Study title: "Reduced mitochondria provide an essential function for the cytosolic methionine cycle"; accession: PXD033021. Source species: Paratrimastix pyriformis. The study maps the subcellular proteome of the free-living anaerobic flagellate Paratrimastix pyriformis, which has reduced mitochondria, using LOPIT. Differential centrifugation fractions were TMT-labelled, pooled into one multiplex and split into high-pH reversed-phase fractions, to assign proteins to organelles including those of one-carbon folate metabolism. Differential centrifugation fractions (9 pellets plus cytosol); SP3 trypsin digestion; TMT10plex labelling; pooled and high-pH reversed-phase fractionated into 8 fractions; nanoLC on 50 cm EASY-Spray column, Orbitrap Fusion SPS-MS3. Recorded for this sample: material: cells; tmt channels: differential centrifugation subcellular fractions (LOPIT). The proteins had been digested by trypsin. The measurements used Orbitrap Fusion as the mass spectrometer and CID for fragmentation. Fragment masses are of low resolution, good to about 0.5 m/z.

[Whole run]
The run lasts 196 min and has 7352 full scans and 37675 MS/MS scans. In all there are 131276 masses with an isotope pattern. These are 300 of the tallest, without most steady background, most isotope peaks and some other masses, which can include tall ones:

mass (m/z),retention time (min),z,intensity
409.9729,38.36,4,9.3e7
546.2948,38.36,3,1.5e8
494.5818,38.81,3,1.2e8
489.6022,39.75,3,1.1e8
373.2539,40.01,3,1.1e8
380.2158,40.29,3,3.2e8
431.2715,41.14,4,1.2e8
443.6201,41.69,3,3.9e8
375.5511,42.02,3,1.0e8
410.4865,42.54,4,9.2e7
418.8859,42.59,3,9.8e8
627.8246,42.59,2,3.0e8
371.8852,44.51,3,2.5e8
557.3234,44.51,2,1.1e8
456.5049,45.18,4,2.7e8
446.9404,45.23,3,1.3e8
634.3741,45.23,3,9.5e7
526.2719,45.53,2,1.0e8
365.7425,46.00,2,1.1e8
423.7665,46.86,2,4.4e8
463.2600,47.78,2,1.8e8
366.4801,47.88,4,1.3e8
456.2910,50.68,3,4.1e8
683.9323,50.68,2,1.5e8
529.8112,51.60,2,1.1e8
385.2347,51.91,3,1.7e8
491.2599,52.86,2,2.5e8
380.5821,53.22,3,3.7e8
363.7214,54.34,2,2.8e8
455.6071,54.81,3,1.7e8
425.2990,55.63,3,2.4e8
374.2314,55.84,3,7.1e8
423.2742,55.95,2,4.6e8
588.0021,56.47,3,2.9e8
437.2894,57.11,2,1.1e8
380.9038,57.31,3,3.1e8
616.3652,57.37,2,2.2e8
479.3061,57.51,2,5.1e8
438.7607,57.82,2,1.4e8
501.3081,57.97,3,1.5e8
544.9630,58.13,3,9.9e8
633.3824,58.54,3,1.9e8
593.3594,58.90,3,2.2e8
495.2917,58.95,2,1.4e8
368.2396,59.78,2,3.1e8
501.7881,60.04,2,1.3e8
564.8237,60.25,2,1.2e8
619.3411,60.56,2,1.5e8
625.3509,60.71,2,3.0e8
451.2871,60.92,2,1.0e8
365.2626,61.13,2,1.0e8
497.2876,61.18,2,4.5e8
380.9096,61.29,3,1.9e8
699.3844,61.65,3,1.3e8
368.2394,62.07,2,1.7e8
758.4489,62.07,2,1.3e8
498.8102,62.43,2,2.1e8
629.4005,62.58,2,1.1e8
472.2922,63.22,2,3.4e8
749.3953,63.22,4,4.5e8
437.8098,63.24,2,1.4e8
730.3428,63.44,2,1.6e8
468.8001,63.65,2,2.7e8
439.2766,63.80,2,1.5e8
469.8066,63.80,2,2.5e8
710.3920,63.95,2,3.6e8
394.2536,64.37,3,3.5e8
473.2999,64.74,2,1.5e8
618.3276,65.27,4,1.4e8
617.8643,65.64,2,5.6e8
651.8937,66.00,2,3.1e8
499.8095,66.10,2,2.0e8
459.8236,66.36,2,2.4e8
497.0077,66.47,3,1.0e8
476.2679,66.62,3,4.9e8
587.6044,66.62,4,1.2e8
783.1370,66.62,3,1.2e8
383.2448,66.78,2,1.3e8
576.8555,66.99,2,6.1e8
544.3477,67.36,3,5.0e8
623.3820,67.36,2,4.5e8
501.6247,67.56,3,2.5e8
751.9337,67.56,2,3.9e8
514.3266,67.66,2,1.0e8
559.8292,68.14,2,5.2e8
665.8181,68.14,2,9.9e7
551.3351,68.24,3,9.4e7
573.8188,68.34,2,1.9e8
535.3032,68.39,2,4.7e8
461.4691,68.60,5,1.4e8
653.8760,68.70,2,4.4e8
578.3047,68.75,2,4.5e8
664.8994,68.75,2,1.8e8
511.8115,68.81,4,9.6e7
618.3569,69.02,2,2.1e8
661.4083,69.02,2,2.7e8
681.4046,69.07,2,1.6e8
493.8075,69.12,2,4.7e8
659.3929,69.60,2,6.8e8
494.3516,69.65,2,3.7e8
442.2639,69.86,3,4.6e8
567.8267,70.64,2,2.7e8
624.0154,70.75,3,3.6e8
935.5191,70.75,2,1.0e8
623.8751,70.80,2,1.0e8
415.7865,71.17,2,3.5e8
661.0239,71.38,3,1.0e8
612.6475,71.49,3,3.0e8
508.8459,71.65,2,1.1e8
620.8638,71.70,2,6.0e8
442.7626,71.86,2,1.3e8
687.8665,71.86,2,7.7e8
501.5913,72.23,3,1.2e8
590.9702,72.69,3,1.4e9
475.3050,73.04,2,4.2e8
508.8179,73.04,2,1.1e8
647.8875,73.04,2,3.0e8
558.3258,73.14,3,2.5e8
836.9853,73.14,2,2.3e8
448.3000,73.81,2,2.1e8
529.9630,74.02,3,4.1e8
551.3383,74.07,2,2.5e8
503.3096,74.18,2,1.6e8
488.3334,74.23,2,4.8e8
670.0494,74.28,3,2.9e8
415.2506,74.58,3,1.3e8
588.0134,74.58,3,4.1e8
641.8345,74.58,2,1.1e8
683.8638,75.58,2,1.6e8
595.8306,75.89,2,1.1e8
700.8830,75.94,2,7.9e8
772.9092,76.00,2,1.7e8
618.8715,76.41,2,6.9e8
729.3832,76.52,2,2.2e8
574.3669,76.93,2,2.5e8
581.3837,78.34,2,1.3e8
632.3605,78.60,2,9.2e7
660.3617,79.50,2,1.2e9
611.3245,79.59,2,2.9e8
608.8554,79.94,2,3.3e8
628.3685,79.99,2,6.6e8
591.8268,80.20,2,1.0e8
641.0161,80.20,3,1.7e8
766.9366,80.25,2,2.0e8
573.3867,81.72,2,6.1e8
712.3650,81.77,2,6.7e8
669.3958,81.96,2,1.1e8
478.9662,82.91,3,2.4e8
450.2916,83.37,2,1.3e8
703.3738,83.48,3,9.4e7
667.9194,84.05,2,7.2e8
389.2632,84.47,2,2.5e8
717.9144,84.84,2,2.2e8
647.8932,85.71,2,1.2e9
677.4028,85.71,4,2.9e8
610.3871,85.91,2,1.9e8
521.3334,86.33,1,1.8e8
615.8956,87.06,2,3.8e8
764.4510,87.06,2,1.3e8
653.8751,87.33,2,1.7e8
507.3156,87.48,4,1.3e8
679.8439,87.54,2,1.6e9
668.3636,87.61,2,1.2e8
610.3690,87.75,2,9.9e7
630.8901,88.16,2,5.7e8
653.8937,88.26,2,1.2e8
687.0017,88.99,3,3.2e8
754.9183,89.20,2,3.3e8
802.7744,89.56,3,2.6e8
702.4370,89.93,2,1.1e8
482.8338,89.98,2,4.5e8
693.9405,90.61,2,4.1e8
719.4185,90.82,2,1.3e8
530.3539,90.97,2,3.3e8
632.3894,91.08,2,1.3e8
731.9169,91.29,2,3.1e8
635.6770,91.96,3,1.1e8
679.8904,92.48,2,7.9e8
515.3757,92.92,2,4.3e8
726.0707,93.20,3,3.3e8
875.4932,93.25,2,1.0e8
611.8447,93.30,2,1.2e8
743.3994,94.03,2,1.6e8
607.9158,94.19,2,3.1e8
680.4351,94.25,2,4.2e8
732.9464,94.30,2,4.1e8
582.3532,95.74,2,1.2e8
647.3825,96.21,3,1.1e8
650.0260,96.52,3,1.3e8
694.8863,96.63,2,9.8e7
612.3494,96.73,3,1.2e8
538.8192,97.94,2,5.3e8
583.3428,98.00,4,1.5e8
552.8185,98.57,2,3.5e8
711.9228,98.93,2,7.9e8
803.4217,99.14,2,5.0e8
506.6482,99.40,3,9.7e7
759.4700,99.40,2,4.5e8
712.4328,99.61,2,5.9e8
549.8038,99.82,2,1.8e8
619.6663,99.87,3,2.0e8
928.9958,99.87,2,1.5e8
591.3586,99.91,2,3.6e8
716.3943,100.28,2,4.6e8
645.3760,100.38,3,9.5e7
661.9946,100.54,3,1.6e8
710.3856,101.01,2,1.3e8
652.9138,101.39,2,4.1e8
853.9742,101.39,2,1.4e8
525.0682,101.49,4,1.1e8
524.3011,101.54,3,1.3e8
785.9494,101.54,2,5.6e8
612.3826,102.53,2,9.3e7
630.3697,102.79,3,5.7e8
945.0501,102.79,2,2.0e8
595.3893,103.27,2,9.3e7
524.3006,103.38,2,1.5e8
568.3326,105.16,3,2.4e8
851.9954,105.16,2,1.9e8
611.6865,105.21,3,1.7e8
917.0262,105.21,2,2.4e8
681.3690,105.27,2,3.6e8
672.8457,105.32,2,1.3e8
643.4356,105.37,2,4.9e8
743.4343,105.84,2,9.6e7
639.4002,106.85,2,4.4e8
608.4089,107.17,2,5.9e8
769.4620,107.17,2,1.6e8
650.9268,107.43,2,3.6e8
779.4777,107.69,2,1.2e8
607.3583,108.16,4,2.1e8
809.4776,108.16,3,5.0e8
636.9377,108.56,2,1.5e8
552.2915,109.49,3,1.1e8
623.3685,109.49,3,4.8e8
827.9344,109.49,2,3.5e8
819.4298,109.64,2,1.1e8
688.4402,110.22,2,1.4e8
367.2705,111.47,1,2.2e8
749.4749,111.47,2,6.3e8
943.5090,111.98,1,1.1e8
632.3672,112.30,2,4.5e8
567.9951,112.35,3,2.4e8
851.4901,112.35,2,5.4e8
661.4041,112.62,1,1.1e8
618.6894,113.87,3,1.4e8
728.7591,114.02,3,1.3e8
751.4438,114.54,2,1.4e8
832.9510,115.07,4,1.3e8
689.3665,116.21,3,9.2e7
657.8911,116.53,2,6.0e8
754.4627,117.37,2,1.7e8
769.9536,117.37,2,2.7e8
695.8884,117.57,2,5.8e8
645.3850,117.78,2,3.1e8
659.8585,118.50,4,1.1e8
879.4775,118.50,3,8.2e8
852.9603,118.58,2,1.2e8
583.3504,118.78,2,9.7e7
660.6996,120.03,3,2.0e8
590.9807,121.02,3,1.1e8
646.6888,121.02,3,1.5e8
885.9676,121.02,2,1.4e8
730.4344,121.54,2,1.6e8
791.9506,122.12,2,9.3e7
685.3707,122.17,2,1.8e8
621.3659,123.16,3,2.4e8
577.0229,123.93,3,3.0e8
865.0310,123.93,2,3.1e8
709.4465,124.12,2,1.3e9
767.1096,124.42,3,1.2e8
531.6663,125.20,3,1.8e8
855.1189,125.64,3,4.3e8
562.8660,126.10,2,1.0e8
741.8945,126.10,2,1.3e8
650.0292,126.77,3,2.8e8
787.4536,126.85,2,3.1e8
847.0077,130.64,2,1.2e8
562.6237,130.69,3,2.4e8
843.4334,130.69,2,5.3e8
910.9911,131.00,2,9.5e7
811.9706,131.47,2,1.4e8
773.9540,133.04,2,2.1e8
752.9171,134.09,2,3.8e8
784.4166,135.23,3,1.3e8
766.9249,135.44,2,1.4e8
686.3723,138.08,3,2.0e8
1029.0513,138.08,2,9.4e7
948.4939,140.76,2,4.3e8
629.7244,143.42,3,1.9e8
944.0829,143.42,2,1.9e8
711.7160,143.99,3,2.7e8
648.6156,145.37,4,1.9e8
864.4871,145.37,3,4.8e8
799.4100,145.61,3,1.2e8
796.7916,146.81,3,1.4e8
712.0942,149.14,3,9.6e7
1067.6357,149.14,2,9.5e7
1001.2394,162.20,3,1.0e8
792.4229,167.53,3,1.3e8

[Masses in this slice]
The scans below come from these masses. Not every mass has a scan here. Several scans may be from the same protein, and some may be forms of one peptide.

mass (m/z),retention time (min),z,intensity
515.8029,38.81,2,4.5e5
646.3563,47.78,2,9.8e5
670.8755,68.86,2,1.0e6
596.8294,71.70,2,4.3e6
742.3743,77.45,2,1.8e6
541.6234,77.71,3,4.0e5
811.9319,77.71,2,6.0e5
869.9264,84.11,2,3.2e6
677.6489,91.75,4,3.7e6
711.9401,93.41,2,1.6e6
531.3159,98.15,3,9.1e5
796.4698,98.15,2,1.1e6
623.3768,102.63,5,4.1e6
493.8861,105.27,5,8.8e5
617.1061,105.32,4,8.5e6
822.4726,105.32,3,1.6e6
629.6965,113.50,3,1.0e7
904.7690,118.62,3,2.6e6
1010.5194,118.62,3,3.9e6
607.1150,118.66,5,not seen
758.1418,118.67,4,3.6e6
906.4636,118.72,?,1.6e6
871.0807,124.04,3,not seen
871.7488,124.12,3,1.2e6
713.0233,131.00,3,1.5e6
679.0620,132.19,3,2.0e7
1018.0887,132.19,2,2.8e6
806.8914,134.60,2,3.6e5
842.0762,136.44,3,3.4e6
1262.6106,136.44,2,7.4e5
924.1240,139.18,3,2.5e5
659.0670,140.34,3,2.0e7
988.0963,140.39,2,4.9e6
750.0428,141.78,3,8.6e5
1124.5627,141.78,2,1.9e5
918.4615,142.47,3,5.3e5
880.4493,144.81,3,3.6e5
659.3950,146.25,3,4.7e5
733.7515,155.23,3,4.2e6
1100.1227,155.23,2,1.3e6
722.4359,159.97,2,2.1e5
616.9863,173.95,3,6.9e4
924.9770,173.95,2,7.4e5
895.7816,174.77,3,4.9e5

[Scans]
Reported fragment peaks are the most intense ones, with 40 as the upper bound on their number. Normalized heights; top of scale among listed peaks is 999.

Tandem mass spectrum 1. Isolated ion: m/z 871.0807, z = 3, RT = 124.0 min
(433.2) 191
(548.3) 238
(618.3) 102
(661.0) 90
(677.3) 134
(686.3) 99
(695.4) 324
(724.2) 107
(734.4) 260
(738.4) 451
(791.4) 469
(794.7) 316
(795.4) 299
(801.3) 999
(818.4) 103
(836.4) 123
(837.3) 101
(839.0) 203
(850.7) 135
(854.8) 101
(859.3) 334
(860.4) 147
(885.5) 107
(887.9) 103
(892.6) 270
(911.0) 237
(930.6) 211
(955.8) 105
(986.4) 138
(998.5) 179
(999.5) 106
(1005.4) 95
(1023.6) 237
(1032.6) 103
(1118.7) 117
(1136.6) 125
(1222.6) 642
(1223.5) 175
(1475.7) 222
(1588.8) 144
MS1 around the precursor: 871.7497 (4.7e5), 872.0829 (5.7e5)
Candidate sequences:
1) [+229.1629]-C[+57.0215]IEWDC[+57.0215]EPGVIMTGGEDGK[+229.1629] | 99%
Peaks accounted for:
433.2	y2
548.3	y3
677.3	y4
734.4	y5
791.4	y6
892.6	y7
1023.6	y8
1136.6	y9
618.3	y10^2+
695.4	y12^2+
818.4	b4
1222.6	b7
1475.7	b10
738.4	b10^2+
1588.8	b11
794.7	b11^2+
911.0	b13^2+
1032.6	b16^2+
1118.7	b18^2+
1005.4	y8-18
930.6	b14-18^2+
1223.5	b7 isotope

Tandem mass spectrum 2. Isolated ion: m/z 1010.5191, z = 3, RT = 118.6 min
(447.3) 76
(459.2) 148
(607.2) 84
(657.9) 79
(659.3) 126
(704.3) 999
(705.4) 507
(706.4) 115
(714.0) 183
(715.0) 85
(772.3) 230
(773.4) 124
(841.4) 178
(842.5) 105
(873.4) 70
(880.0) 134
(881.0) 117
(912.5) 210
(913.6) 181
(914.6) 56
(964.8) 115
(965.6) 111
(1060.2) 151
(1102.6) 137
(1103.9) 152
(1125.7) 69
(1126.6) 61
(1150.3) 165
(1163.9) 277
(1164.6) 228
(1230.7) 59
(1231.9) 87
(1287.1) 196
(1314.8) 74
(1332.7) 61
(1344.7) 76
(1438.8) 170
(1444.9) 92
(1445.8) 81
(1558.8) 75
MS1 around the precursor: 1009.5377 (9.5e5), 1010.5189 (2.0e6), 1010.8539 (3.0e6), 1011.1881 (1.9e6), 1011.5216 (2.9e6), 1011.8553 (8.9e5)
Candidate sequences:
1) [+229.1629]-GGDVTITNDGATILESMNVAHPC[+57.0215]AK[+229.1629] | 99%
Peaks accounted for:
447.3	y2
607.2	y3
704.3	y4
841.4	y5
912.5	y6
1125.7	y8
964.8	y16^2+
459.2	b3
659.3	b5
772.3	b6
873.4	b7
1102.6	b9
1230.7	b11
1444.9	b13
1163.9	b21^2+
714.0	b13-18^2+ or y18-18^3+
705.4	y4 isotope
773.4	b6 isotope
842.5	y5 isotope
1126.6	y8 isotope
1445.8	b13 isotope

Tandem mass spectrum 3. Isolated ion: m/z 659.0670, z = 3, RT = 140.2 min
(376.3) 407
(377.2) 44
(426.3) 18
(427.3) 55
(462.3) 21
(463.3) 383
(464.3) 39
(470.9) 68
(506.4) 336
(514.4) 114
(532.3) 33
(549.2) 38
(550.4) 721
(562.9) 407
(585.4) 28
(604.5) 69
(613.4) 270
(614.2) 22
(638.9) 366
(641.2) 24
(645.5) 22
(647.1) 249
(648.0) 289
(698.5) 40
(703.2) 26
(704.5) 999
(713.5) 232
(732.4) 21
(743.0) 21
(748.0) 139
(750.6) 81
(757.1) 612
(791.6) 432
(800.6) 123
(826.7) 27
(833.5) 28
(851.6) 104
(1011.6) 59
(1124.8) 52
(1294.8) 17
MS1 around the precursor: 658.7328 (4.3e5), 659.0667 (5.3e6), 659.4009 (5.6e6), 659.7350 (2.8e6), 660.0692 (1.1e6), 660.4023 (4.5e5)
Candidate sequences:
1) [+229.1629]-ELLIQNAITSLSSK[+229.1629] | 99%
Peaks accounted for:
376.3	y1
463.3	y2
550.4	y3
750.6	y5
851.6	y6
638.9	y10^2+
585.4	b3
698.5	b4
826.7	b5
1011.6	b7
506.4	b7^2+
1124.8	b8
562.9	b8^2+
613.4	b9^2+
713.5	b11^2+
757.1	b12^2+
532.3	y3-18
645.5	y4-18
732.4	y5-18
833.5	y6-18
604.5	b9-18^2+
1294.8	b10-18
648.0	b10-18^2+
704.5	b11-18^2+
748.0	b12-18^2+
791.6	b13-18^2+
377.2	y1 isotope
464.3	y2 isotope

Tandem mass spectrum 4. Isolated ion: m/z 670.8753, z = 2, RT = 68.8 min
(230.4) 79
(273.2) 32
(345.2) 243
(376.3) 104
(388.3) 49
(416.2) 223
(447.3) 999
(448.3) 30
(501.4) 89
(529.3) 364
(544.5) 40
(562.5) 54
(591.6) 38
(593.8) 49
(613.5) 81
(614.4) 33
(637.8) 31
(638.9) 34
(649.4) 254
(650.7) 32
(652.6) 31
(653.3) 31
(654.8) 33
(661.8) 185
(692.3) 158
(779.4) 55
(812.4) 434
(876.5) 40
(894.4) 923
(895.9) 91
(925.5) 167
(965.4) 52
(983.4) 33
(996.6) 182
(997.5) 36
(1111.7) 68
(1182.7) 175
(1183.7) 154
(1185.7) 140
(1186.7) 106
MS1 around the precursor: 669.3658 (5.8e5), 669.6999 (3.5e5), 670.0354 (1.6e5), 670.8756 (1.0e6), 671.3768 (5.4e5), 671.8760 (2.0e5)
Candidate sequences:
1) [+229.1629]-DAIYSDAK[+229.1629] | 99%
Peaks accounted for:
376.3	y1
447.3	y2
562.5	y3
649.4	y4
812.4	y5
925.5	y6
996.6	y7
345.2	b1
416.2	b2
529.3	b3
692.3	b4
779.4	b5
894.4	b6
965.4	b7
544.5	y3-18
876.5	b6-18
388.3	a2
501.4	a3
661.8	precursor-18^2+
448.3	y2 isotope
997.5	y7 isotope

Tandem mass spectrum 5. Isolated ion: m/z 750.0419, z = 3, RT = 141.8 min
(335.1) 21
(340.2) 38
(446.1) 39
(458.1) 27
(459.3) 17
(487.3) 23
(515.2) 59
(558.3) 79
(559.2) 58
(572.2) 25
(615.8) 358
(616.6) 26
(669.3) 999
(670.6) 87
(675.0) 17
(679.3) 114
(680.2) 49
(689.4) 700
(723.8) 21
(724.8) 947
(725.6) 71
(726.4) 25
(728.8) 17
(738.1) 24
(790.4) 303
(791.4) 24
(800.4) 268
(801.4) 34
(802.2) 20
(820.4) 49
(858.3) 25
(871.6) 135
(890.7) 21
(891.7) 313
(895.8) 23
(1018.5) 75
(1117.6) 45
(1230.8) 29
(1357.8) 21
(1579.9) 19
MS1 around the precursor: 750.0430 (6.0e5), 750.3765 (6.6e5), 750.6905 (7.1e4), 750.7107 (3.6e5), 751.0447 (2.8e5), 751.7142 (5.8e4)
Candidate sequences:
1) [+229.1629]-GTPGFMAPELFAMPGGPEGR | 99%
Peaks accounted for:
458.1	y4
515.2	y5
572.2	y6
669.3	y7
800.4	y8
871.6	y9
1018.5	y10
1357.8	y13
679.3	y13^2+
820.4	b6
891.7	b7
1117.6	b9
1230.8	b10
615.8	b10^2+
724.8	b12^2+
1579.9	b13
790.4	b13^2+
895.8	b16^2+
670.6	y13-18^2+
689.4	b5 or b11^2+
801.4	y8 isotope

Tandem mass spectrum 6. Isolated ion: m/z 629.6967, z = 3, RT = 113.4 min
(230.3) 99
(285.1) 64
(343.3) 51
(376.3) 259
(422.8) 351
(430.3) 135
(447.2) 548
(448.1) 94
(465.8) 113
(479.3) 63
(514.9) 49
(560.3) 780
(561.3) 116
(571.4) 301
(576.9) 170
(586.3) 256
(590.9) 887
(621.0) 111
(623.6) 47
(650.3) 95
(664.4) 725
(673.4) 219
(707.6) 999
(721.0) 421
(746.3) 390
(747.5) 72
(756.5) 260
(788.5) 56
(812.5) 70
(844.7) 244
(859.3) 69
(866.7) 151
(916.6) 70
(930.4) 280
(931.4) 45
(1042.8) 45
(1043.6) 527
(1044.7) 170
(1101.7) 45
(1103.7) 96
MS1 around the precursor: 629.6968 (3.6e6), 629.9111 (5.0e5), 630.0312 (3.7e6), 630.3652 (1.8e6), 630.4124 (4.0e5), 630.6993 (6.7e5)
Candidate sequences:
1) [+229.1629]-DATNDLALHFLAK[+229.1629] | 99%
Peaks accounted for:
376.3	y1
447.2	y2
560.3	y3
707.6	y4
844.7	y5
422.8	y5^2+
479.3	y6^2+
514.9	y7^2+
571.4	y8^2+
746.3	b5
859.3	b6
930.4	b7
465.8	b7^2+
1043.6	b8
590.9	b9^2+
664.4	b10^2+
721.0	b11^2+
756.5	b12^2+
430.3	b6^2+ or y2-17
448.1	y2 isotope
561.3	y3 isotope
931.4	b7 isotope
1044.7	b8 isotope

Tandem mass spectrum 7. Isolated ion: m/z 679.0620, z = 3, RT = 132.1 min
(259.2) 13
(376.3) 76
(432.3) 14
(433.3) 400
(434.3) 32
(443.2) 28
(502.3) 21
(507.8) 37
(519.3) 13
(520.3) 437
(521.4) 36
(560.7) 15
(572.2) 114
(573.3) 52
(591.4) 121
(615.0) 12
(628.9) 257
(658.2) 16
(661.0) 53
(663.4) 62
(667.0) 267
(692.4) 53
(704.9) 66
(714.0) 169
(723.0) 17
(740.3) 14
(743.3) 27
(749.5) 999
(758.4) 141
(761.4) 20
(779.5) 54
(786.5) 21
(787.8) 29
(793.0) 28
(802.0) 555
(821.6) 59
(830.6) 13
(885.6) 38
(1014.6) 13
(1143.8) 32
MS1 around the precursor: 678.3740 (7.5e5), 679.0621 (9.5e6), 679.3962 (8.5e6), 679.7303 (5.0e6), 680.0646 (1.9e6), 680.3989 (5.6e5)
Candidate sequences:
1) [+229.1629]-LATASLVEEISTASGK[+229.1629] | 99%
Peaks accounted for:
376.3	y1
433.3	y2
520.3	y3
591.4	y4
692.4	y5
779.5	y6
786.5	b6
885.6	b7
1014.6	b8
507.8	b8^2+
1143.8	b9
572.2	b9^2+
628.9	b10^2+
758.4	b13^2+
802.0	b14^2+
663.4	b11-18^2+
714.0	b12-18^2+
749.5	b13-18^2+
793.0	b14-18^2+
821.6	b15-18^2+
434.3	y2 isotope
521.4	y3 isotope

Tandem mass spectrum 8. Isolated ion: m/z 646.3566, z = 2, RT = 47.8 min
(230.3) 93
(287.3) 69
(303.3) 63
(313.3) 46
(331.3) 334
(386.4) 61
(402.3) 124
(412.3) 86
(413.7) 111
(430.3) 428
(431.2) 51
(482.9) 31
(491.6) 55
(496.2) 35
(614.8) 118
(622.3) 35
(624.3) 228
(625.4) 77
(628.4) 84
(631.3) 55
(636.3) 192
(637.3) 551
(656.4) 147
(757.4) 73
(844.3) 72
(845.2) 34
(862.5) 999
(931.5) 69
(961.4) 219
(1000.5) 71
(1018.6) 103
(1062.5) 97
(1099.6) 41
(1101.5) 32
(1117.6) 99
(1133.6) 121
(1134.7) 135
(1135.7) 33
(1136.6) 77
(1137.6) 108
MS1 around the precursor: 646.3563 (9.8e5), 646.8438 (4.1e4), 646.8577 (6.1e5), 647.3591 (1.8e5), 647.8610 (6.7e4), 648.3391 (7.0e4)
Candidate sequences:
1) [+229.1629]-TVPETSSSVR | 99%
Peaks accounted for:
636.3	y6
862.5	y8
961.4	y9
331.3	b1
430.3	b2
656.4	b4
757.4	b5
931.5	b7
1018.6	b8
1117.6	b9
412.3	b2-18
1000.5	b8-18
1099.6	b9-18
303.3	a1
402.3	a2
628.4	a4
637.3	precursor-18^2+

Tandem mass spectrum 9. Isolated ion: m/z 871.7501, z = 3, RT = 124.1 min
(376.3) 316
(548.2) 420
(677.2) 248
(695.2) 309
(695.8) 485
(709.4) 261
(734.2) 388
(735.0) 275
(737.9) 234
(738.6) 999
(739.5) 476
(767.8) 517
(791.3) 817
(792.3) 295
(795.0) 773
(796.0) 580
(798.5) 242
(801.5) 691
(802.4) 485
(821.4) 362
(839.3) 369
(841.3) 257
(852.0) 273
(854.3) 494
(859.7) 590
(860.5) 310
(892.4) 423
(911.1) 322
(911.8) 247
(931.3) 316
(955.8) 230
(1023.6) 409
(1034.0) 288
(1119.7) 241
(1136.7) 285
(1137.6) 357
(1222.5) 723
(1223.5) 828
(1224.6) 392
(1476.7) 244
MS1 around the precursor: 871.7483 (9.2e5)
Candidate sequences:
1) [+229.1629]-C[+57.0215]IEWDC[+57.0215]EPGVIMTGGEDGK[+229.1629] as its M+2 isotope | 99%
Peaks accounted for:
376.3	y1
548.2	y3
677.2	y4
734.2	y5
791.3	y6
892.4	y7
1136.7	y9
695.8	y12^2+
1222.5	b7
738.6	b10^2+
795.0	b11^2+
911.1	b13^2+
1023.6	b16-18^2+ or y8
792.3	y6 isotope

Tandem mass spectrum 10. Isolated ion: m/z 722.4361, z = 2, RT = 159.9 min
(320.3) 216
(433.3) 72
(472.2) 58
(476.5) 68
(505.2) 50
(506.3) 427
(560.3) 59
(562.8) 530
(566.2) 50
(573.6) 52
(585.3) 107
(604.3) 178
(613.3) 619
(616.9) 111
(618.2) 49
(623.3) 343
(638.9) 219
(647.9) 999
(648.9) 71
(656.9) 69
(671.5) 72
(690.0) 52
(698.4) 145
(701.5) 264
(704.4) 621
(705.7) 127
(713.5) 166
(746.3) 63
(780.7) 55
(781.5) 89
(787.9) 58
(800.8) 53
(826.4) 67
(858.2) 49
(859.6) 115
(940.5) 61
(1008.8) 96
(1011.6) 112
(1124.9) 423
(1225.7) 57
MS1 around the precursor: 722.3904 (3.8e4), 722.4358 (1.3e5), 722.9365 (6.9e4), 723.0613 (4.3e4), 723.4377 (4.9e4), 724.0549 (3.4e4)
Compared with scan 3, the neutral mass is about 531.32 Da lighter. Recurring here: scan 3's b3, b4, b5, b7 and b8. Shifted by that mass: scan 3's y6 to 320.3 (y3 here).
Candidate sequences:
1) [+229.1629]-ELLIQNAITSL | 99%
Peaks accounted for:
320.3	y3
433.3	y4
618.2	y6
859.6	y8
585.3	b3
698.4	b4
826.4	b5
940.5	b6
1011.6	b7
1124.9	b8
1225.7	b9
713.5	precursor-18^2+

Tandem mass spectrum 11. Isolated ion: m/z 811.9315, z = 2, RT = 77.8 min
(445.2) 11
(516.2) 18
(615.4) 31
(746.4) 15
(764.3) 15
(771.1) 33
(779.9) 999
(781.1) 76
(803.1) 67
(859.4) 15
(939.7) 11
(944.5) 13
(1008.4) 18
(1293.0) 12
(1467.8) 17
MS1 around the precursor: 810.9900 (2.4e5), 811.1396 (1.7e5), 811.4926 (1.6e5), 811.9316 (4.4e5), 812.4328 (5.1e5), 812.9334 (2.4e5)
Candidate sequences:
1) [+229.1629]-SQAVMLSNVM[+15.9949]AAR | 90%
Peaks accounted for:
445.2	b2
516.2	b3
615.4	b4
803.1	precursor-18^2+

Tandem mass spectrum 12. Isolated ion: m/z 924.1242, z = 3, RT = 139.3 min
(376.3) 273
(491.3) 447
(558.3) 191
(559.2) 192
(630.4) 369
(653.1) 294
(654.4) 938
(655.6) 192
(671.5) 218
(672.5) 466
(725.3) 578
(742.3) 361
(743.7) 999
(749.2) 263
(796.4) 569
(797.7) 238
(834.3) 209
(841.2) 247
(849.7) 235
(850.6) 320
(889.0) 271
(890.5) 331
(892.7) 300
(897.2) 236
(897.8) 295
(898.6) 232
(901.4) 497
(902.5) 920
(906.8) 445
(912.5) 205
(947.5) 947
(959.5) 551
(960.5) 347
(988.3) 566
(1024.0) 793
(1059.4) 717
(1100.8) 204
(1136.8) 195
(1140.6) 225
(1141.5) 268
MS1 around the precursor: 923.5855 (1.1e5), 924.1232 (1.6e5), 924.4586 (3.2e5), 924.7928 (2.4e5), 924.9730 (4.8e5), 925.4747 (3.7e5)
Candidate sequences:
1) [+229.1629]-N[+0.9840]SVVLFDDM[+15.9949]QTDSLYAAYDK[+229.1629] | 85%
2) anything else | 15%
Peaks accounted for:
376.3	y1
491.3	y2
654.4	y3
725.3	y4
796.4	y5
959.5	y6
630.4	b4
890.5	b6
749.2	b11^2+
906.8	b14^2+
988.3	b15^2+
1059.4	b17^2+
1140.6	b18^2+
797.7	b12-18^2+
960.5	y6 isotope

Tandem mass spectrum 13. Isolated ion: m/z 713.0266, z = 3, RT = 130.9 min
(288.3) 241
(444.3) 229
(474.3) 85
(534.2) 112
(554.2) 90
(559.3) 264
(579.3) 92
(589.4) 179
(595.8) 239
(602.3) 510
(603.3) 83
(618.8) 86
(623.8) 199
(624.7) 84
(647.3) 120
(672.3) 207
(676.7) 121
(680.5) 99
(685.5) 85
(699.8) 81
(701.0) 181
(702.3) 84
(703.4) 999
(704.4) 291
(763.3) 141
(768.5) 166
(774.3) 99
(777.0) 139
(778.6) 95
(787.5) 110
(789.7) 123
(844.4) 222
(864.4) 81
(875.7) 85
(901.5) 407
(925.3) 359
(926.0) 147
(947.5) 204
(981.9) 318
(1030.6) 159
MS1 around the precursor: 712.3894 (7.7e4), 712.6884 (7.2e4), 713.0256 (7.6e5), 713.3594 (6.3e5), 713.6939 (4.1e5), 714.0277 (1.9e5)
Candidate sequences:
1) [+229.1629]-C[+57.0215]LVTPFC[+57.0215]EGGDLDGVIR | 99%
Peaks accounted for:
288.3	y2
444.3	y4
559.3	y5
672.3	y6
787.5	y7
844.4	y8
901.5	y9
1030.6	y10
595.8	y11^2+
768.5	y14^2+
602.3	b3
703.4	b4
947.5	b6
618.8	b8^2+
647.3	b9^2+
925.3	b15^2+
981.9	b16^2+
603.3	b3 isotope
704.4	b4 isotope

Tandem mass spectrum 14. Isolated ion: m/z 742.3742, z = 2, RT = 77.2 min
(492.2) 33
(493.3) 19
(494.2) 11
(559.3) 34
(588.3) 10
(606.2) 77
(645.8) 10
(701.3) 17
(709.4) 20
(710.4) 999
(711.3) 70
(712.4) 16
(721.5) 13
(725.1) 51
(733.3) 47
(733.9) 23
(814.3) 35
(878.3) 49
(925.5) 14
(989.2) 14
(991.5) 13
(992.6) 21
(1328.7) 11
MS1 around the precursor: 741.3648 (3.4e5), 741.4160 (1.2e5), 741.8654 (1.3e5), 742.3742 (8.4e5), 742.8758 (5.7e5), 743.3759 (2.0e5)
Candidate sequences:
1) [+229.1629]-SLEGM[+15.9949]DQFGVR | 90%
Peaks accounted for:
606.2	y5
559.3	b3
878.3	b6
733.3	precursor-18^2+

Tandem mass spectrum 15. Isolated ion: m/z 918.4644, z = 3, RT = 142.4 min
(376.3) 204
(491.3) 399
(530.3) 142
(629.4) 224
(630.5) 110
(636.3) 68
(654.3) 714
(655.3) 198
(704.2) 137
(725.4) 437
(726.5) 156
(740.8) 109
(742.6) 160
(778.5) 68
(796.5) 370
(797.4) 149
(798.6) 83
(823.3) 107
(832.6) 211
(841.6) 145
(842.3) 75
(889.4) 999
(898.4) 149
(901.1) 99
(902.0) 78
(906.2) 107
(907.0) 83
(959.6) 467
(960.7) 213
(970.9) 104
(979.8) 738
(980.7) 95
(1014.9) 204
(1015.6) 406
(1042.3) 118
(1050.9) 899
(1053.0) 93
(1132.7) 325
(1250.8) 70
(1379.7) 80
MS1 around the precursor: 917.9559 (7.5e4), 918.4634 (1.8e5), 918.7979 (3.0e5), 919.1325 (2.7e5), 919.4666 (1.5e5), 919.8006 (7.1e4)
Compared with scan 12, the neutral mass is about 16.98 Da lighter. Recurring here: that scan's y1, y2, y3, y4, y5 and y6. Shifted by that mass, divided by the ion's charge: that scan's b11^2+ to 740.8, b14^2+ to 898.4, b15^2+ to 979.8, b17^2+ to 1050.9.
Candidate sequences:
1) [+229.1629]-NSVVLFDDMQTDSLYAAYDK[+229.1629] | 99%
Peaks accounted for:
376.3	y1
491.3	y2
654.3	y3
725.4	y4
796.5	y5
959.6	y6
530.3	b3
629.4	b4
742.6	b5
740.8	b11^2+
841.6	b13^2+
898.4	b14^2+
979.8	b15^2+
1014.9	b16^2+
1050.9	b17^2+
636.3	y3-18
778.5	y5-18
832.6	b13-18^2+
630.5	b4 isotope
655.3	y3 isotope
726.5	y4 isotope
797.4	y5 isotope
960.7	y6 isotope

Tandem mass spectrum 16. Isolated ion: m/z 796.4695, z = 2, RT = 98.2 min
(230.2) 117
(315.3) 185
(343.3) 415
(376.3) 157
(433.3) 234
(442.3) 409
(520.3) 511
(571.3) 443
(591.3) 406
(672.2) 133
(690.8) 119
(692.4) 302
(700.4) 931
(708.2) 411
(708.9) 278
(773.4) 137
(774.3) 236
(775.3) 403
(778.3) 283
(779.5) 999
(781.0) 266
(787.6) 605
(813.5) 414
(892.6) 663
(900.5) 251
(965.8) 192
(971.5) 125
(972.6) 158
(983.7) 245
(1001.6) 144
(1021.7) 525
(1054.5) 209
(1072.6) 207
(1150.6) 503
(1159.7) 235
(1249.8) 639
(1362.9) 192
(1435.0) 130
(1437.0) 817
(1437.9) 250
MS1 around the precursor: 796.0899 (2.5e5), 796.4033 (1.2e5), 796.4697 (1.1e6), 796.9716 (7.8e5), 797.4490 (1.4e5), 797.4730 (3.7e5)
Against scan 7, this peptide measures about 443.24 Da lighter. The peaks in common include scan 7's y1, y2, y3, y4, y5 and y6. Shifted by that mass: that scan's b6 to 343.3 (b1 here), b7 to 442.3 (b2 here), b8 to 571.3 (b3 here), b9 to 700.4 (b4 here).
Candidate sequences:
1) [+229.1629]-LVEEISTASGK[+229.1629] | 99%
Peaks accounted for:
376.3	y1
433.3	y2
520.3	y3
591.3	y4
692.4	y5
779.5	y6
892.6	y7
1021.7	y8
1150.6	y9
1249.8	y10
343.3	b1
442.3	b2
571.3	b3
700.4	b4
813.5	b5
900.5	b6
1001.6	b7
1072.6	b8
1159.7	b9
983.7	b7-18
1054.5	b8-18
315.3	a1
787.6	precursor-18^2+

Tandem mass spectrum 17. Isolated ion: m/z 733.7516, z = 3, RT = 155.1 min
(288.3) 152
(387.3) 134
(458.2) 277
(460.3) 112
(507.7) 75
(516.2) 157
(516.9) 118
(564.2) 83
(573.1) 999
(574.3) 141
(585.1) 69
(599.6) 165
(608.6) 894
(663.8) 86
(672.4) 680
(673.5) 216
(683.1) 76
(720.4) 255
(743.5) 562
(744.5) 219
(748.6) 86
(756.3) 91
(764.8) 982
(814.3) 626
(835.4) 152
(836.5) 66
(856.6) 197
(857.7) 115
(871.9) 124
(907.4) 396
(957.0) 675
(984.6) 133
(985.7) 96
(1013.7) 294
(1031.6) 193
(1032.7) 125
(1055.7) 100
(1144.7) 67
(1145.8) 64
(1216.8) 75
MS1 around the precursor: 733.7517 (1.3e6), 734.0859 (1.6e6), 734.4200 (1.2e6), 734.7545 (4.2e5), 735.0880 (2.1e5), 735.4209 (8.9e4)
Candidate sequences:
1) [+229.1629]-MVSSNSPVLAQLAVDAVLR | 99%
Peaks accounted for:
288.3	y2
387.3	y3
458.2	y4
672.4	y6
743.5	y7
856.6	y8
984.6	y9
1055.7	y10
585.1	y11^2+
683.1	y13^2+
460.3	b2
835.4	b6
1031.6	b8
1144.7	b9
573.1	b9^2+
608.6	b10^2+
764.8	b13^2+
814.3	b14^2+
871.9	b15^2+
907.4	b16^2+
957.0	b17^2+
599.6	b10-18^2+
673.5	y6 isotope
744.5	y7 isotope
836.5	b6 isotope
857.7	y8 isotope
985.7	y9 isotope
1032.7	b8 isotope

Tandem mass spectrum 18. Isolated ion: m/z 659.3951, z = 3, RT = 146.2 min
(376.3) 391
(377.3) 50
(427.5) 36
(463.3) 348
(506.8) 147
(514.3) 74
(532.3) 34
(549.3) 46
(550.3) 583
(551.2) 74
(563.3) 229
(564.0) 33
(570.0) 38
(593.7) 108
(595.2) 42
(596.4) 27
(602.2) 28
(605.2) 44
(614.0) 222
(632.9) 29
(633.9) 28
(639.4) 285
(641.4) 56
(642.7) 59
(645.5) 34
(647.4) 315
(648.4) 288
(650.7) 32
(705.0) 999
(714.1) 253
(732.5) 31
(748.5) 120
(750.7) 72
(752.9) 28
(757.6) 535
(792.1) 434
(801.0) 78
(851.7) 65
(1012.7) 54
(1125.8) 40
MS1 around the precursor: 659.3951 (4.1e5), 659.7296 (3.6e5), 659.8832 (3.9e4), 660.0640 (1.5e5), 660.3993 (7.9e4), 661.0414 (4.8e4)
Against scan 3, this peptide measures about 0.98 Da heavier. The peaks in common include that scan's b7^2+, b8^2+, y1, y2, y3, y5 and y6.
Candidate sequences:
1) [+229.1629]-ELLIQN[+0.9840]AITSLSSK[+229.1629] | 60%
2) [+229.1629]-ELLIQ[+0.9840]NAITSLSSK[+229.1629] | 30%
Peaks accounted for (best match):
376.3	y1
463.3	y2
550.3	y3
750.7	y5
851.7	y6
1012.7	b7
506.8	b7^2+
1125.8	b8
563.3	b8^2+
614.0	b9^2+
714.1	b11^2+
757.6	b12^2+
532.3	y3-18
645.5	y4-18
732.5	y5-18
705.0	b11-18^2+
748.5	b12-18^2+
792.1	b13-18^2+
377.3	y1 isotope
551.2	y3 isotope

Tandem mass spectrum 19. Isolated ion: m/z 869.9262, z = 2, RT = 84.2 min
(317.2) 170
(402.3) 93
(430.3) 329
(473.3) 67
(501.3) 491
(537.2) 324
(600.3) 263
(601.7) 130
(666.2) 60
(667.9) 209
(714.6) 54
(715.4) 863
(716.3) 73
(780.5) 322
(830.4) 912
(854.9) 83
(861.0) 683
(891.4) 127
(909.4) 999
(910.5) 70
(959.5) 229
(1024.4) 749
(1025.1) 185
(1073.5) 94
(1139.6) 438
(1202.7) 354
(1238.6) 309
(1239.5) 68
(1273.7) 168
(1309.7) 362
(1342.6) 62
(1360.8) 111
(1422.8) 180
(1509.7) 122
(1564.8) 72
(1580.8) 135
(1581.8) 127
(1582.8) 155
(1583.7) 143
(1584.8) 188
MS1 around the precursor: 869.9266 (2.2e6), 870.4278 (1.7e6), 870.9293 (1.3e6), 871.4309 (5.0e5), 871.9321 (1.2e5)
Candidate sequences:
1) [+229.1629]-SLAVDDENEASFGR | 99%
Peaks accounted for:
537.2	y5
666.2	y6
780.5	y7
909.4	y8
1024.4	y9
1139.6	y10
1238.6	y11
1309.7	y12
1422.8	y13
317.2	b1
430.3	b2
501.3	b3
600.3	b4
715.4	b5
830.4	b6
959.5	b7
1073.5	b8
1202.7	b9
1273.7	b10
1360.8	b11
1564.8	b13
891.4	y8-18
1342.6	b11-18
402.3	a2
473.3	a3
861.0	precursor-18^2+
716.3	b5 isotope
910.5	y8 isotope
1239.5	y11 isotope

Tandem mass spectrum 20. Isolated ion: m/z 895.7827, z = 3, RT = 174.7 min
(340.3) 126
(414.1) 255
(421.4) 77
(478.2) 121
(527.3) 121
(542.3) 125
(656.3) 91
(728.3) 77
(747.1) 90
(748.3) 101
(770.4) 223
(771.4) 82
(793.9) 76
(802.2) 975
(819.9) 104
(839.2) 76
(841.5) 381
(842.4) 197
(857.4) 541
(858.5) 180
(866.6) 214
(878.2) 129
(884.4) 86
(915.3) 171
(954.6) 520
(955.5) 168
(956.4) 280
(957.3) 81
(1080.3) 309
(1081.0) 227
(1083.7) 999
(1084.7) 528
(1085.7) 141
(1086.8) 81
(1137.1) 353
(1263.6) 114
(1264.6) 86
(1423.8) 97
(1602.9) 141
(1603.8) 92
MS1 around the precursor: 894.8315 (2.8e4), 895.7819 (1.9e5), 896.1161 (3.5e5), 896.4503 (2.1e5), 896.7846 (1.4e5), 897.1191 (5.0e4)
Candidate sequences:
1) [+229.1629]-LAQEGIIEPLEC[+57.0215]FVSNELEEH | 99%
Peaks accounted for:
414.1	y3
527.3	y4
656.3	y5
770.4	y6
857.4	y7
956.4	y8
1263.6	y10
802.2	y13^2+
866.6	y14^2+
542.3	b3
728.3	b5
841.5	b6
421.4	b6^2+
954.6	b7
1083.7	b8
915.3	b14^2+
1080.3	b17^2+
839.2	y7-18
771.4	y6 isotope
842.4	b6 isotope
858.5	y7 isotope
955.5	b7 isotope
957.3	y8 isotope
1084.7	b8 isotope
1264.6	y10 isotope

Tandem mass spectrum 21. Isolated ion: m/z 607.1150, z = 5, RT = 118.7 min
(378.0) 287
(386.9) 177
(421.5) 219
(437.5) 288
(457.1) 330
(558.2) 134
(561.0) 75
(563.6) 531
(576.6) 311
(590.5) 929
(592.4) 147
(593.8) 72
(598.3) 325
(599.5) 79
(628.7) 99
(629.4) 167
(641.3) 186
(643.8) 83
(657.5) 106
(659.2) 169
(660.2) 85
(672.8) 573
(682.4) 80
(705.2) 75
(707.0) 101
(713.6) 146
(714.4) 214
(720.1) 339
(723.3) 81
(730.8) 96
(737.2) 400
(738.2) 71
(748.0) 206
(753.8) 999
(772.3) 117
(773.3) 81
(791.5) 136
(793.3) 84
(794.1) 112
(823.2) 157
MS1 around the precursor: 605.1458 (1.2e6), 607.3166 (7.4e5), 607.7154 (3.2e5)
Candidate sequences:
1) [+229.1629]-GGDVTITNDGATILESMNVAHPC[+57.0215]AK[+229.1629] as its M+2 isotope | 70%
2) [+229.1629]-GGDVTITNDGATILESMN[+0.9840]VAHPC[+57.0215]AK[+229.1629] as its M+1 isotope | 15%
3) [+229.1629]-GGDVTITN[+0.9840]DGATILESMNVAHPC[+57.0215]AK[+229.1629] as its M+1 isotope | 10%
Peaks accounted for (best match):
793.3	y12^2+
558.2	b4
659.2	b5
772.3	b6
823.2	y5-18
641.3	b5-18
657.5	b12-18^2+
660.2	b5 isotope

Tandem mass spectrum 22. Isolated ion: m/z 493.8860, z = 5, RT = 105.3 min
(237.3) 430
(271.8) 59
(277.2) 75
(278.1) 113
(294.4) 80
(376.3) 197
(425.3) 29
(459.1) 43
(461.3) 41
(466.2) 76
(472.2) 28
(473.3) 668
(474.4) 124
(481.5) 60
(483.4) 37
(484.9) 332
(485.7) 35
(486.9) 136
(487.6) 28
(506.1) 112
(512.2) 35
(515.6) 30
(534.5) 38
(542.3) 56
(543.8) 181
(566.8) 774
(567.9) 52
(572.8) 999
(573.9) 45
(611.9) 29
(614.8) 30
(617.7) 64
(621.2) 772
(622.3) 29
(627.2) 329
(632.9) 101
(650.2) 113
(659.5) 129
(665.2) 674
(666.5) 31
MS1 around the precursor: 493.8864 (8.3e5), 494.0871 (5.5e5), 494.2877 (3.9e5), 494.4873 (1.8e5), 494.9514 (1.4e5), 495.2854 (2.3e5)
Candidate sequences:
1) [+229.1629]-K[+229.1629]DTILHSFDISYNPK[+229.1629] | 95%
Peaks accounted for:
376.3	y1
473.3	y2
237.3	y2^2+
650.2	y9^2+
506.1	b9^3+
543.8	b10^3+
572.8	b11^3+
665.2	b13^3+
294.4	b1^2+ or y3^2+
474.4	y2 isotope

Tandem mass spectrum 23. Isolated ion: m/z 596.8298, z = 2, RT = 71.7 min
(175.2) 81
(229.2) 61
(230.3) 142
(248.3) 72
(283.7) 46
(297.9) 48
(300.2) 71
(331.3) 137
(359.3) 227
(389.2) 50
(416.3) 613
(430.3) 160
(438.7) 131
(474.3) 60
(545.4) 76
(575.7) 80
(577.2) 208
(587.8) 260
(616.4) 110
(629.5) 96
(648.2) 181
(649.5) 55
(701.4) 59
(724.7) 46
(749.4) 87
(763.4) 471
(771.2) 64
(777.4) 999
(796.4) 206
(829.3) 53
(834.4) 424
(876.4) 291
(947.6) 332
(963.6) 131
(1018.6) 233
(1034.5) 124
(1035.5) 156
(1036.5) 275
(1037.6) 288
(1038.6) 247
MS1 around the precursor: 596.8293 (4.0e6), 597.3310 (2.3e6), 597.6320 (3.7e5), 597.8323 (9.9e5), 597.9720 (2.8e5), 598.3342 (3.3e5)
Candidate sequences:
1) [+229.1629]-EAFAEVAAR | 99%
Peaks accounted for:
175.2	y1
416.3	y4
545.4	y5
616.4	y6
763.4	y7
834.4	y8
359.3	b1
430.3	b2
577.2	b3
777.4	b5
876.4	b6
947.6	b7
1018.6	b8
229.2	y2-17
300.2	y3-17
331.3	a1
749.4	a5
587.8	precursor-18^2+

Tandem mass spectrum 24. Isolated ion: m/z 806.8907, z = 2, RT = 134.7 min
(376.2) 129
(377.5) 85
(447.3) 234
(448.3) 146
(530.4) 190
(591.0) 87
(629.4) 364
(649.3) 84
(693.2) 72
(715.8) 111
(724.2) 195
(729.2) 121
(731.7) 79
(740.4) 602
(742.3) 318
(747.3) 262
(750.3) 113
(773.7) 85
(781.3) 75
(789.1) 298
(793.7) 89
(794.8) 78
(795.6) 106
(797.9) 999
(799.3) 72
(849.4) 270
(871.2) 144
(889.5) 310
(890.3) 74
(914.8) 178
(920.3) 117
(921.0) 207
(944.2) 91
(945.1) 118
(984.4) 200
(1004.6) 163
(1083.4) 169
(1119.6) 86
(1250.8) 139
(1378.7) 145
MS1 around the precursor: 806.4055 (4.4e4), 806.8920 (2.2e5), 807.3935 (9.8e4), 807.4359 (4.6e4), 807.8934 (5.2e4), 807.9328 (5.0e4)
Against scan 15, the neutral mass is about 1140.60 Da lighter. Recurring here: that scan's b3, b4 and b5.
Candidate sequences:
1) [+229.1629]-NSVVLFDDMQTD | 99%
Peaks accounted for:
724.2	y6
871.2	y7
984.4	y8
1083.4	y9
530.4	b3
629.4	b4
742.3	b5
889.5	b6
1004.6	b7
1119.6	b8
1250.8	b9
1378.7	b10
797.9	precursor-18^2+
890.3	b6 isotope

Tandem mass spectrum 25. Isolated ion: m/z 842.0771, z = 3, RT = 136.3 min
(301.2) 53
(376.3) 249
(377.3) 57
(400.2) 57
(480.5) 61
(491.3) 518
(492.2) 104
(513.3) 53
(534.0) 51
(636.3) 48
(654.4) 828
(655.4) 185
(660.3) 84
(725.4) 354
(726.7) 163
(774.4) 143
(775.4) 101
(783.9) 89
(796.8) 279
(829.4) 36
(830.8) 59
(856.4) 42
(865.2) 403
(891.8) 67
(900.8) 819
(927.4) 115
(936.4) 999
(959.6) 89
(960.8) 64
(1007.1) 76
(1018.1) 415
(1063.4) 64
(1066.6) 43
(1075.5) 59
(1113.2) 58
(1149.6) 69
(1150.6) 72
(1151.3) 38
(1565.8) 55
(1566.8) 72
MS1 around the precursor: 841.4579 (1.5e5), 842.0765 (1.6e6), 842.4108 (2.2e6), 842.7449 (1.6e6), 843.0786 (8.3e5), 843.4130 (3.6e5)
Relative to scan 15, the neutral mass is about 229.16 Da lighter. Shared peaks include that scan's y1, y2, y3, y4 and y6. Moved by the same mass, divided by the ion's charge: scan 15's b3 to 301.2, b4 to 400.2, b5 to 513.3, b13^2+ to 726.7, b15^2+ to 865.2.
Candidate sequences:
1) NSVVLFDDMQTDSLYAAYDK[+229.1629] | 99%
Peaks accounted for:
376.3	y1
491.3	y2
654.4	y3
725.4	y4
959.6	y6
480.5	y6^2+
301.2	b3
400.2	b4
513.3	b5
660.3	b6
1149.6	b10
726.7	b13^2+
1565.8	b14
865.2	b15^2+
900.8	b16^2+
936.4	b17^2+
636.3	y3-18
774.4	b14-18^2+
927.4	b17-18^2+ or b17-17^2+
377.3	y1 isotope
492.2	y2 isotope
655.4	y3 isotope
960.8	y6 isotope

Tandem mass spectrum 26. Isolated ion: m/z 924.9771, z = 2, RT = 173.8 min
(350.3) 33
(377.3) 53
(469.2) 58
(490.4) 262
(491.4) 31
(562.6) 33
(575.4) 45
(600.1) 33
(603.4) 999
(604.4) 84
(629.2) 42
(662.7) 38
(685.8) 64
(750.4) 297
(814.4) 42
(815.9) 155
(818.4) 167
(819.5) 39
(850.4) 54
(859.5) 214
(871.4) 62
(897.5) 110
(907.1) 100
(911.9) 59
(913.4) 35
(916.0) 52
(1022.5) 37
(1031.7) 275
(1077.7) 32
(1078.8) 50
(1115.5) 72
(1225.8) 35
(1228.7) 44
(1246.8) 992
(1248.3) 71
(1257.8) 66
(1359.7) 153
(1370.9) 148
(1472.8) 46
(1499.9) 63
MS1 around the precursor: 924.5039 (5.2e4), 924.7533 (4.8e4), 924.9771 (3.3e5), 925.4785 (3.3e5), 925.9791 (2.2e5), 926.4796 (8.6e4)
Candidate sequences:
1) [+229.1629]-FLLPGGGC[+57.0215]PEIEMSL | 99%
Peaks accounted for:
350.3	y3
818.4	y7
1246.8	y12
1359.7	y13
1472.8	y14
377.3	b1
490.4	b2
603.4	b3
814.4	b6
1031.7	b8
1257.8	b10
1370.9	b11
1499.9	b12
1228.7	y12-18
916.0	precursor-18^2+
491.4	b2 isotope
604.4	b3 isotope
819.5	y7 isotope

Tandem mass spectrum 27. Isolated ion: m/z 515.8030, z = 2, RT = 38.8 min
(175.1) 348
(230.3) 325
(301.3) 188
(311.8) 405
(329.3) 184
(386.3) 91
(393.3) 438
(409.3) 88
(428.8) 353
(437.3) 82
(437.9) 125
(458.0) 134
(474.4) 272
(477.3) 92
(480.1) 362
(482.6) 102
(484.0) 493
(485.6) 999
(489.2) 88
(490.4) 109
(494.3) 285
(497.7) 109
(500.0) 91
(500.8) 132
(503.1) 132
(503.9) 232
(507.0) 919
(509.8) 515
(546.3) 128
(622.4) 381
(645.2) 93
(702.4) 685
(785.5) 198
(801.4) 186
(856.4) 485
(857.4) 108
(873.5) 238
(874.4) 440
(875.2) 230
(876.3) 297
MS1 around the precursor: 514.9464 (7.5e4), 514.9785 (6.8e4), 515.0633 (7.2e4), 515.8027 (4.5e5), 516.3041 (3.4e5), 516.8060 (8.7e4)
Candidate sequences:
1) [+229.1629]-VGVHYAR | 95%
Peaks accounted for:
175.1	y1
409.3	y3
546.3	y4
702.4	y6
329.3	b1
386.3	b2
622.4	b4
311.8	b4^2+
785.5	b5
393.3	b5^2+
856.4	b6
428.8	b6^2+
301.3	a1
507.0	precursor-18^2+
857.4	b6 isotope

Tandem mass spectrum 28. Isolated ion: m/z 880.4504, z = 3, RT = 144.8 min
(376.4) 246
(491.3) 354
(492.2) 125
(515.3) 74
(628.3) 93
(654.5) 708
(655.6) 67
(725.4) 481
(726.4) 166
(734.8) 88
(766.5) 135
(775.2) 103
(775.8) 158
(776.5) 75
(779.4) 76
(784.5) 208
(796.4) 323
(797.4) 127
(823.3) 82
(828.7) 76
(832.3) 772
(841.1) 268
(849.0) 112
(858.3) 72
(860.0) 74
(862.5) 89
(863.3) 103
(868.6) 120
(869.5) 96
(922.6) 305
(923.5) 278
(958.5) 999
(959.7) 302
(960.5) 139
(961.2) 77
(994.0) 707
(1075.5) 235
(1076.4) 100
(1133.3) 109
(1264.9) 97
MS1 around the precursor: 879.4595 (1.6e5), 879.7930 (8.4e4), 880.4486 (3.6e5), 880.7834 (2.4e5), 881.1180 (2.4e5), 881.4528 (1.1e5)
Compared with scan 15, the neutral mass is about 114.04 Da lighter. Recurring here: scan 15's y1, y2, y3, y4 and y5. Moved by the same mass, divided by the ion's charge: scan 15's b4 to 515.3 (b3 here), b5 to 628.3 (b4 here), b13^2+ to 784.5 (b12^2+ here), b14^2+ to 841.1 (b13^2+ here), b15^2+ to 922.6 (b14^2+ here).
Candidate sequences:
1) [+229.1629]-SVVLFDDMQTDSLYAAYDK[+229.1629] | 99%
Peaks accounted for:
376.4	y1
491.3	y2
654.5	y3
725.4	y4
796.4	y5
515.3	b3
628.3	b4
1264.9	b9
784.5	b12^2+
841.1	b13^2+
922.6	b14^2+
958.5	b15^2+
1075.5	b17^2+
779.4	y5-17
832.3	b13-18^2+
862.5	a6
492.2	y2 isotope
655.6	y3 isotope
726.4	y4 isotope
797.4	y5 isotope

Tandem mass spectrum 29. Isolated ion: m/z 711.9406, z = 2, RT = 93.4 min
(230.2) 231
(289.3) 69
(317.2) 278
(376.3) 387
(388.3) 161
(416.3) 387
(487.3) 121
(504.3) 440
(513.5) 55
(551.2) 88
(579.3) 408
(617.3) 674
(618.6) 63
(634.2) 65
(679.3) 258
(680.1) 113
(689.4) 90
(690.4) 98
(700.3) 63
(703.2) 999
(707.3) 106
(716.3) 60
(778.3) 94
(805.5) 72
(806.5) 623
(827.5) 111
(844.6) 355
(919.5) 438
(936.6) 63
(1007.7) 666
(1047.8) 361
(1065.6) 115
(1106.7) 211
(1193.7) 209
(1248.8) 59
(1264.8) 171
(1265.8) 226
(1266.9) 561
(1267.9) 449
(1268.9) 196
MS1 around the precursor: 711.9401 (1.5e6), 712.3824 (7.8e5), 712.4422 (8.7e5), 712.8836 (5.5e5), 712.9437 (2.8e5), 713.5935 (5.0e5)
Candidate sequences:
1) [+229.1629]-SVYQVLQK[+229.1629] | 99%
Peaks accounted for:
376.3	y1
504.3	y2
617.3	y3
844.6	y5
1007.7	y6
1106.7	y7
317.2	b1
416.3	b2
579.3	b3
707.3	b4
806.5	b5
919.5	b6
1047.8	b7
487.3	y2-17
827.5	y5-17
689.4	b4-18
690.4	b4-17
289.3	a1
388.3	a2
703.2	precursor-18^2+

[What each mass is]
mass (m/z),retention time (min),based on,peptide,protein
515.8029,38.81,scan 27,[+229.1629]-VGVHYAR,SMP-LTD domain-containing protein (A0ABQ8UF54)
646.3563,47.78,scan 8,[+229.1629]-TVPETSSSVR,Class I SAM-dependent methyltransferase (A0ABQ8UD19)
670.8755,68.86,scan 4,[+229.1629]-DAIYSDAK[+229.1629],Class I SAM-dependent methyltransferase (A0ABQ8UD19)
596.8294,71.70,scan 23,[+229.1629]-EAFAEVAAR,Protein kinase domain-containing protein (A0ABQ8U6Y4)
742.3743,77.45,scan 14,[+229.1629]-SLEGM[+15.9949]DQFGVR,T-complex protein 1 subunit delta (A0ABQ8UA52)
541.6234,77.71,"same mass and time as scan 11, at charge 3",[+229.1629]-SQAVMLSNVM[+15.9949]AAR,T-complex protein 1 subunit delta (A0ABQ8UA52)
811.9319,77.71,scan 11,[+229.1629]-SQAVMLSNVM[+15.9949]AAR,T-complex protein 1 subunit delta (A0ABQ8UA52)
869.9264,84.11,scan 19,[+229.1629]-SLAVDDENEASFGR,Protein kinase domain-containing protein (A0ABQ8U6Y4)
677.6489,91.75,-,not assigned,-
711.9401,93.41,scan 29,[+229.1629]-SVYQVLQK[+229.1629],SMP-LTD domain-containing protein (A0ABQ8UF54)
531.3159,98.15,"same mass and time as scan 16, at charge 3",[+229.1629]-LVEEISTASGK[+229.1629],T-complex protein 1 subunit delta (A0ABQ8UA52)
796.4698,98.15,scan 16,[+229.1629]-LVEEISTASGK[+229.1629],T-complex protein 1 subunit delta (A0ABQ8UA52)
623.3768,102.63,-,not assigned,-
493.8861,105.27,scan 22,[+229.1629]-K[+229.1629]DTILHSFDISYNPK[+229.1629],Class I SAM-dependent methyltransferase (A0ABQ8UD19)
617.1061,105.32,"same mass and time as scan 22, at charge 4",[+229.1629]-K[+229.1629]DTILHSFDISYNPK[+229.1629],Class I SAM-dependent methyltransferase (A0ABQ8UD19)
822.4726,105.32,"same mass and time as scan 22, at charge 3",[+229.1629]-K[+229.1629]DTILHSFDISYNPK[+229.1629],Class I SAM-dependent methyltransferase (A0ABQ8UD19)
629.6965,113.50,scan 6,[+229.1629]-DATNDLALHFLAK[+229.1629],T-complex protein 1 subunit delta (A0ABQ8UA52)
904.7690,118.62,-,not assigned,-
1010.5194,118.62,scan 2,[+229.1629]-GGDVTITNDGATILESMNVAHPC[+57.0215]AK[+229.1629],T-complex protein 1 subunit delta (A0ABQ8UA52)
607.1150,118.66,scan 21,[+229.1629]-GGDVTITNDGATILESMNVAHPC[+57.0215]AK[+229.1629] as its M+2 isotope (uncertain),T-complex protein 1 subunit delta (A0ABQ8UA52)
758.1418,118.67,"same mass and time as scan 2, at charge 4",[+229.1629]-GGDVTITNDGATILESMNVAHPC[+57.0215]AK[+229.1629],T-complex protein 1 subunit delta (A0ABQ8UA52)
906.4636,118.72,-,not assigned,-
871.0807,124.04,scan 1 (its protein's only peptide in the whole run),[+229.1629]-C[+57.0215]IEWDC[+57.0215]EPGVIMTGGEDGK[+229.1629],Uncharacterized protein (A0ABQ8UU95) (rests on one peptide)
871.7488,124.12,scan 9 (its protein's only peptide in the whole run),[+229.1629]-C[+57.0215]IEWDC[+57.0215]EPGVIMTGGEDGK[+229.1629] as its M+2 isotope,Uncharacterized protein (A0ABQ8UU95) (rests on one peptide)
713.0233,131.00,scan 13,[+229.1629]-C[+57.0215]LVTPFC[+57.0215]EGGDLDGVIR,Protein kinase domain-containing protein (A0ABQ8U6Y4)
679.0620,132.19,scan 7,[+229.1629]-LATASLVEEISTASGK[+229.1629],T-complex protein 1 subunit delta (A0ABQ8UA52)
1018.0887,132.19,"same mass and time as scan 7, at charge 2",[+229.1629]-LATASLVEEISTASGK[+229.1629],T-complex protein 1 subunit delta (A0ABQ8UA52)
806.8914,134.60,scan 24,[+229.1629]-NSVVLFDDMQTD,Class I SAM-dependent methyltransferase (A0ABQ8UD19)
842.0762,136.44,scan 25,NSVVLFDDMQTDSLYAAYDK[+229.1629],Class I SAM-dependent methyltransferase (A0ABQ8UD19)
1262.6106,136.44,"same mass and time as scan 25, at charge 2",NSVVLFDDMQTDSLYAAYDK[+229.1629],Class I SAM-dependent methyltransferase (A0ABQ8UD19)
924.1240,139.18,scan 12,[+229.1629]-N[+0.9840]SVVLFDDM[+15.9949]QTDSLYAAYDK[+229.1629],Class I SAM-dependent methyltransferase (A0ABQ8UD19)
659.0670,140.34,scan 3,[+229.1629]-ELLIQNAITSLSSK[+229.1629],T-complex protein 1 subunit delta (A0ABQ8UA52)
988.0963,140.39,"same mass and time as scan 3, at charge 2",[+229.1629]-ELLIQNAITSLSSK[+229.1629],T-complex protein 1 subunit delta (A0ABQ8UA52)
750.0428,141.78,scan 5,[+229.1629]-GTPGFMAPELFAMPGGPEGR,Protein kinase domain-containing protein (A0ABQ8U6Y4)
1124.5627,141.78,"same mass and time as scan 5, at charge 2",[+229.1629]-GTPGFMAPELFAMPGGPEGR,Protein kinase domain-containing protein (A0ABQ8U6Y4)
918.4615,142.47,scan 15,[+229.1629]-NSVVLFDDMQTDSLYAAYDK[+229.1629],Class I SAM-dependent methyltransferase (A0ABQ8UD19)
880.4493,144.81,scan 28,[+229.1629]-SVVLFDDMQTDSLYAAYDK[+229.1629],Class I SAM-dependent methyltransferase (A0ABQ8UD19)
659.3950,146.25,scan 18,[+229.1629]-ELLIQN[+0.9840]AITSLSSK[+229.1629] (site uncertain),T-complex protein 1 subunit delta (A0ABQ8UA52)
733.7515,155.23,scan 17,[+229.1629]-MVSSNSPVLAQLAVDAVLR,T-complex protein 1 subunit delta (A0ABQ8UA52)
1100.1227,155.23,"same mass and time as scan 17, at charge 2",[+229.1629]-MVSSNSPVLAQLAVDAVLR,T-complex protein 1 subunit delta (A0ABQ8UA52)
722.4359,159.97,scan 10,[+229.1629]-ELLIQNAITSL,T-complex protein 1 subunit delta (A0ABQ8UA52)
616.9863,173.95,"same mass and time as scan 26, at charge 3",[+229.1629]-FLLPGGGC[+57.0215]PEIEMSL,T-complex protein 1 subunit delta (A0ABQ8UA52)
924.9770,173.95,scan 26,[+229.1629]-FLLPGGGC[+57.0215]PEIEMSL,T-complex protein 1 subunit delta (A0ABQ8UA52)
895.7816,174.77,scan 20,[+229.1629]-LAQEGIIEPLEC[+57.0215]FVSNELEEH,Class I SAM-dependent methyltransferase (A0ABQ8UD19)

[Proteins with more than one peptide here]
- Scans 2, 3, 6, 7, 10, 11, 14, 16, 17, 18, 21 and 26: 10 peptides of T-complex protein 1 subunit delta (PAPYR_8727, A0ABQ8UA52). These scans cover residues 8-20, 43-67, 139-171, 287-299, 336-351, 399-413 and 421-431 of its 518 residues.
- Scans 4, 8, 12, 15, 20, 22, 24, 25 and 28: 7 peptides of Class I SAM-dependent methyltransferase (PAPYR_8574, A0ABQ8UD19). These scans cover residues 165-179, 202-211, 224-231 and 240-280 of its 295 residues.
- Scans 5, 13, 19 and 23: 4 peptides of Protein kinase domain-containing protein (PAPYR_10027, A0ABQ8U6Y4). These scans cover residues 452-468, 559-578, 621-629 and 898-911 of its 1685 residues.
- Scans 27 and 29: 2 peptides of SMP-LTD domain-containing protein (PAPYR_8227, A0ABQ8UF54). These scans cover residues 405-412 and 554-560 of its 599 residues.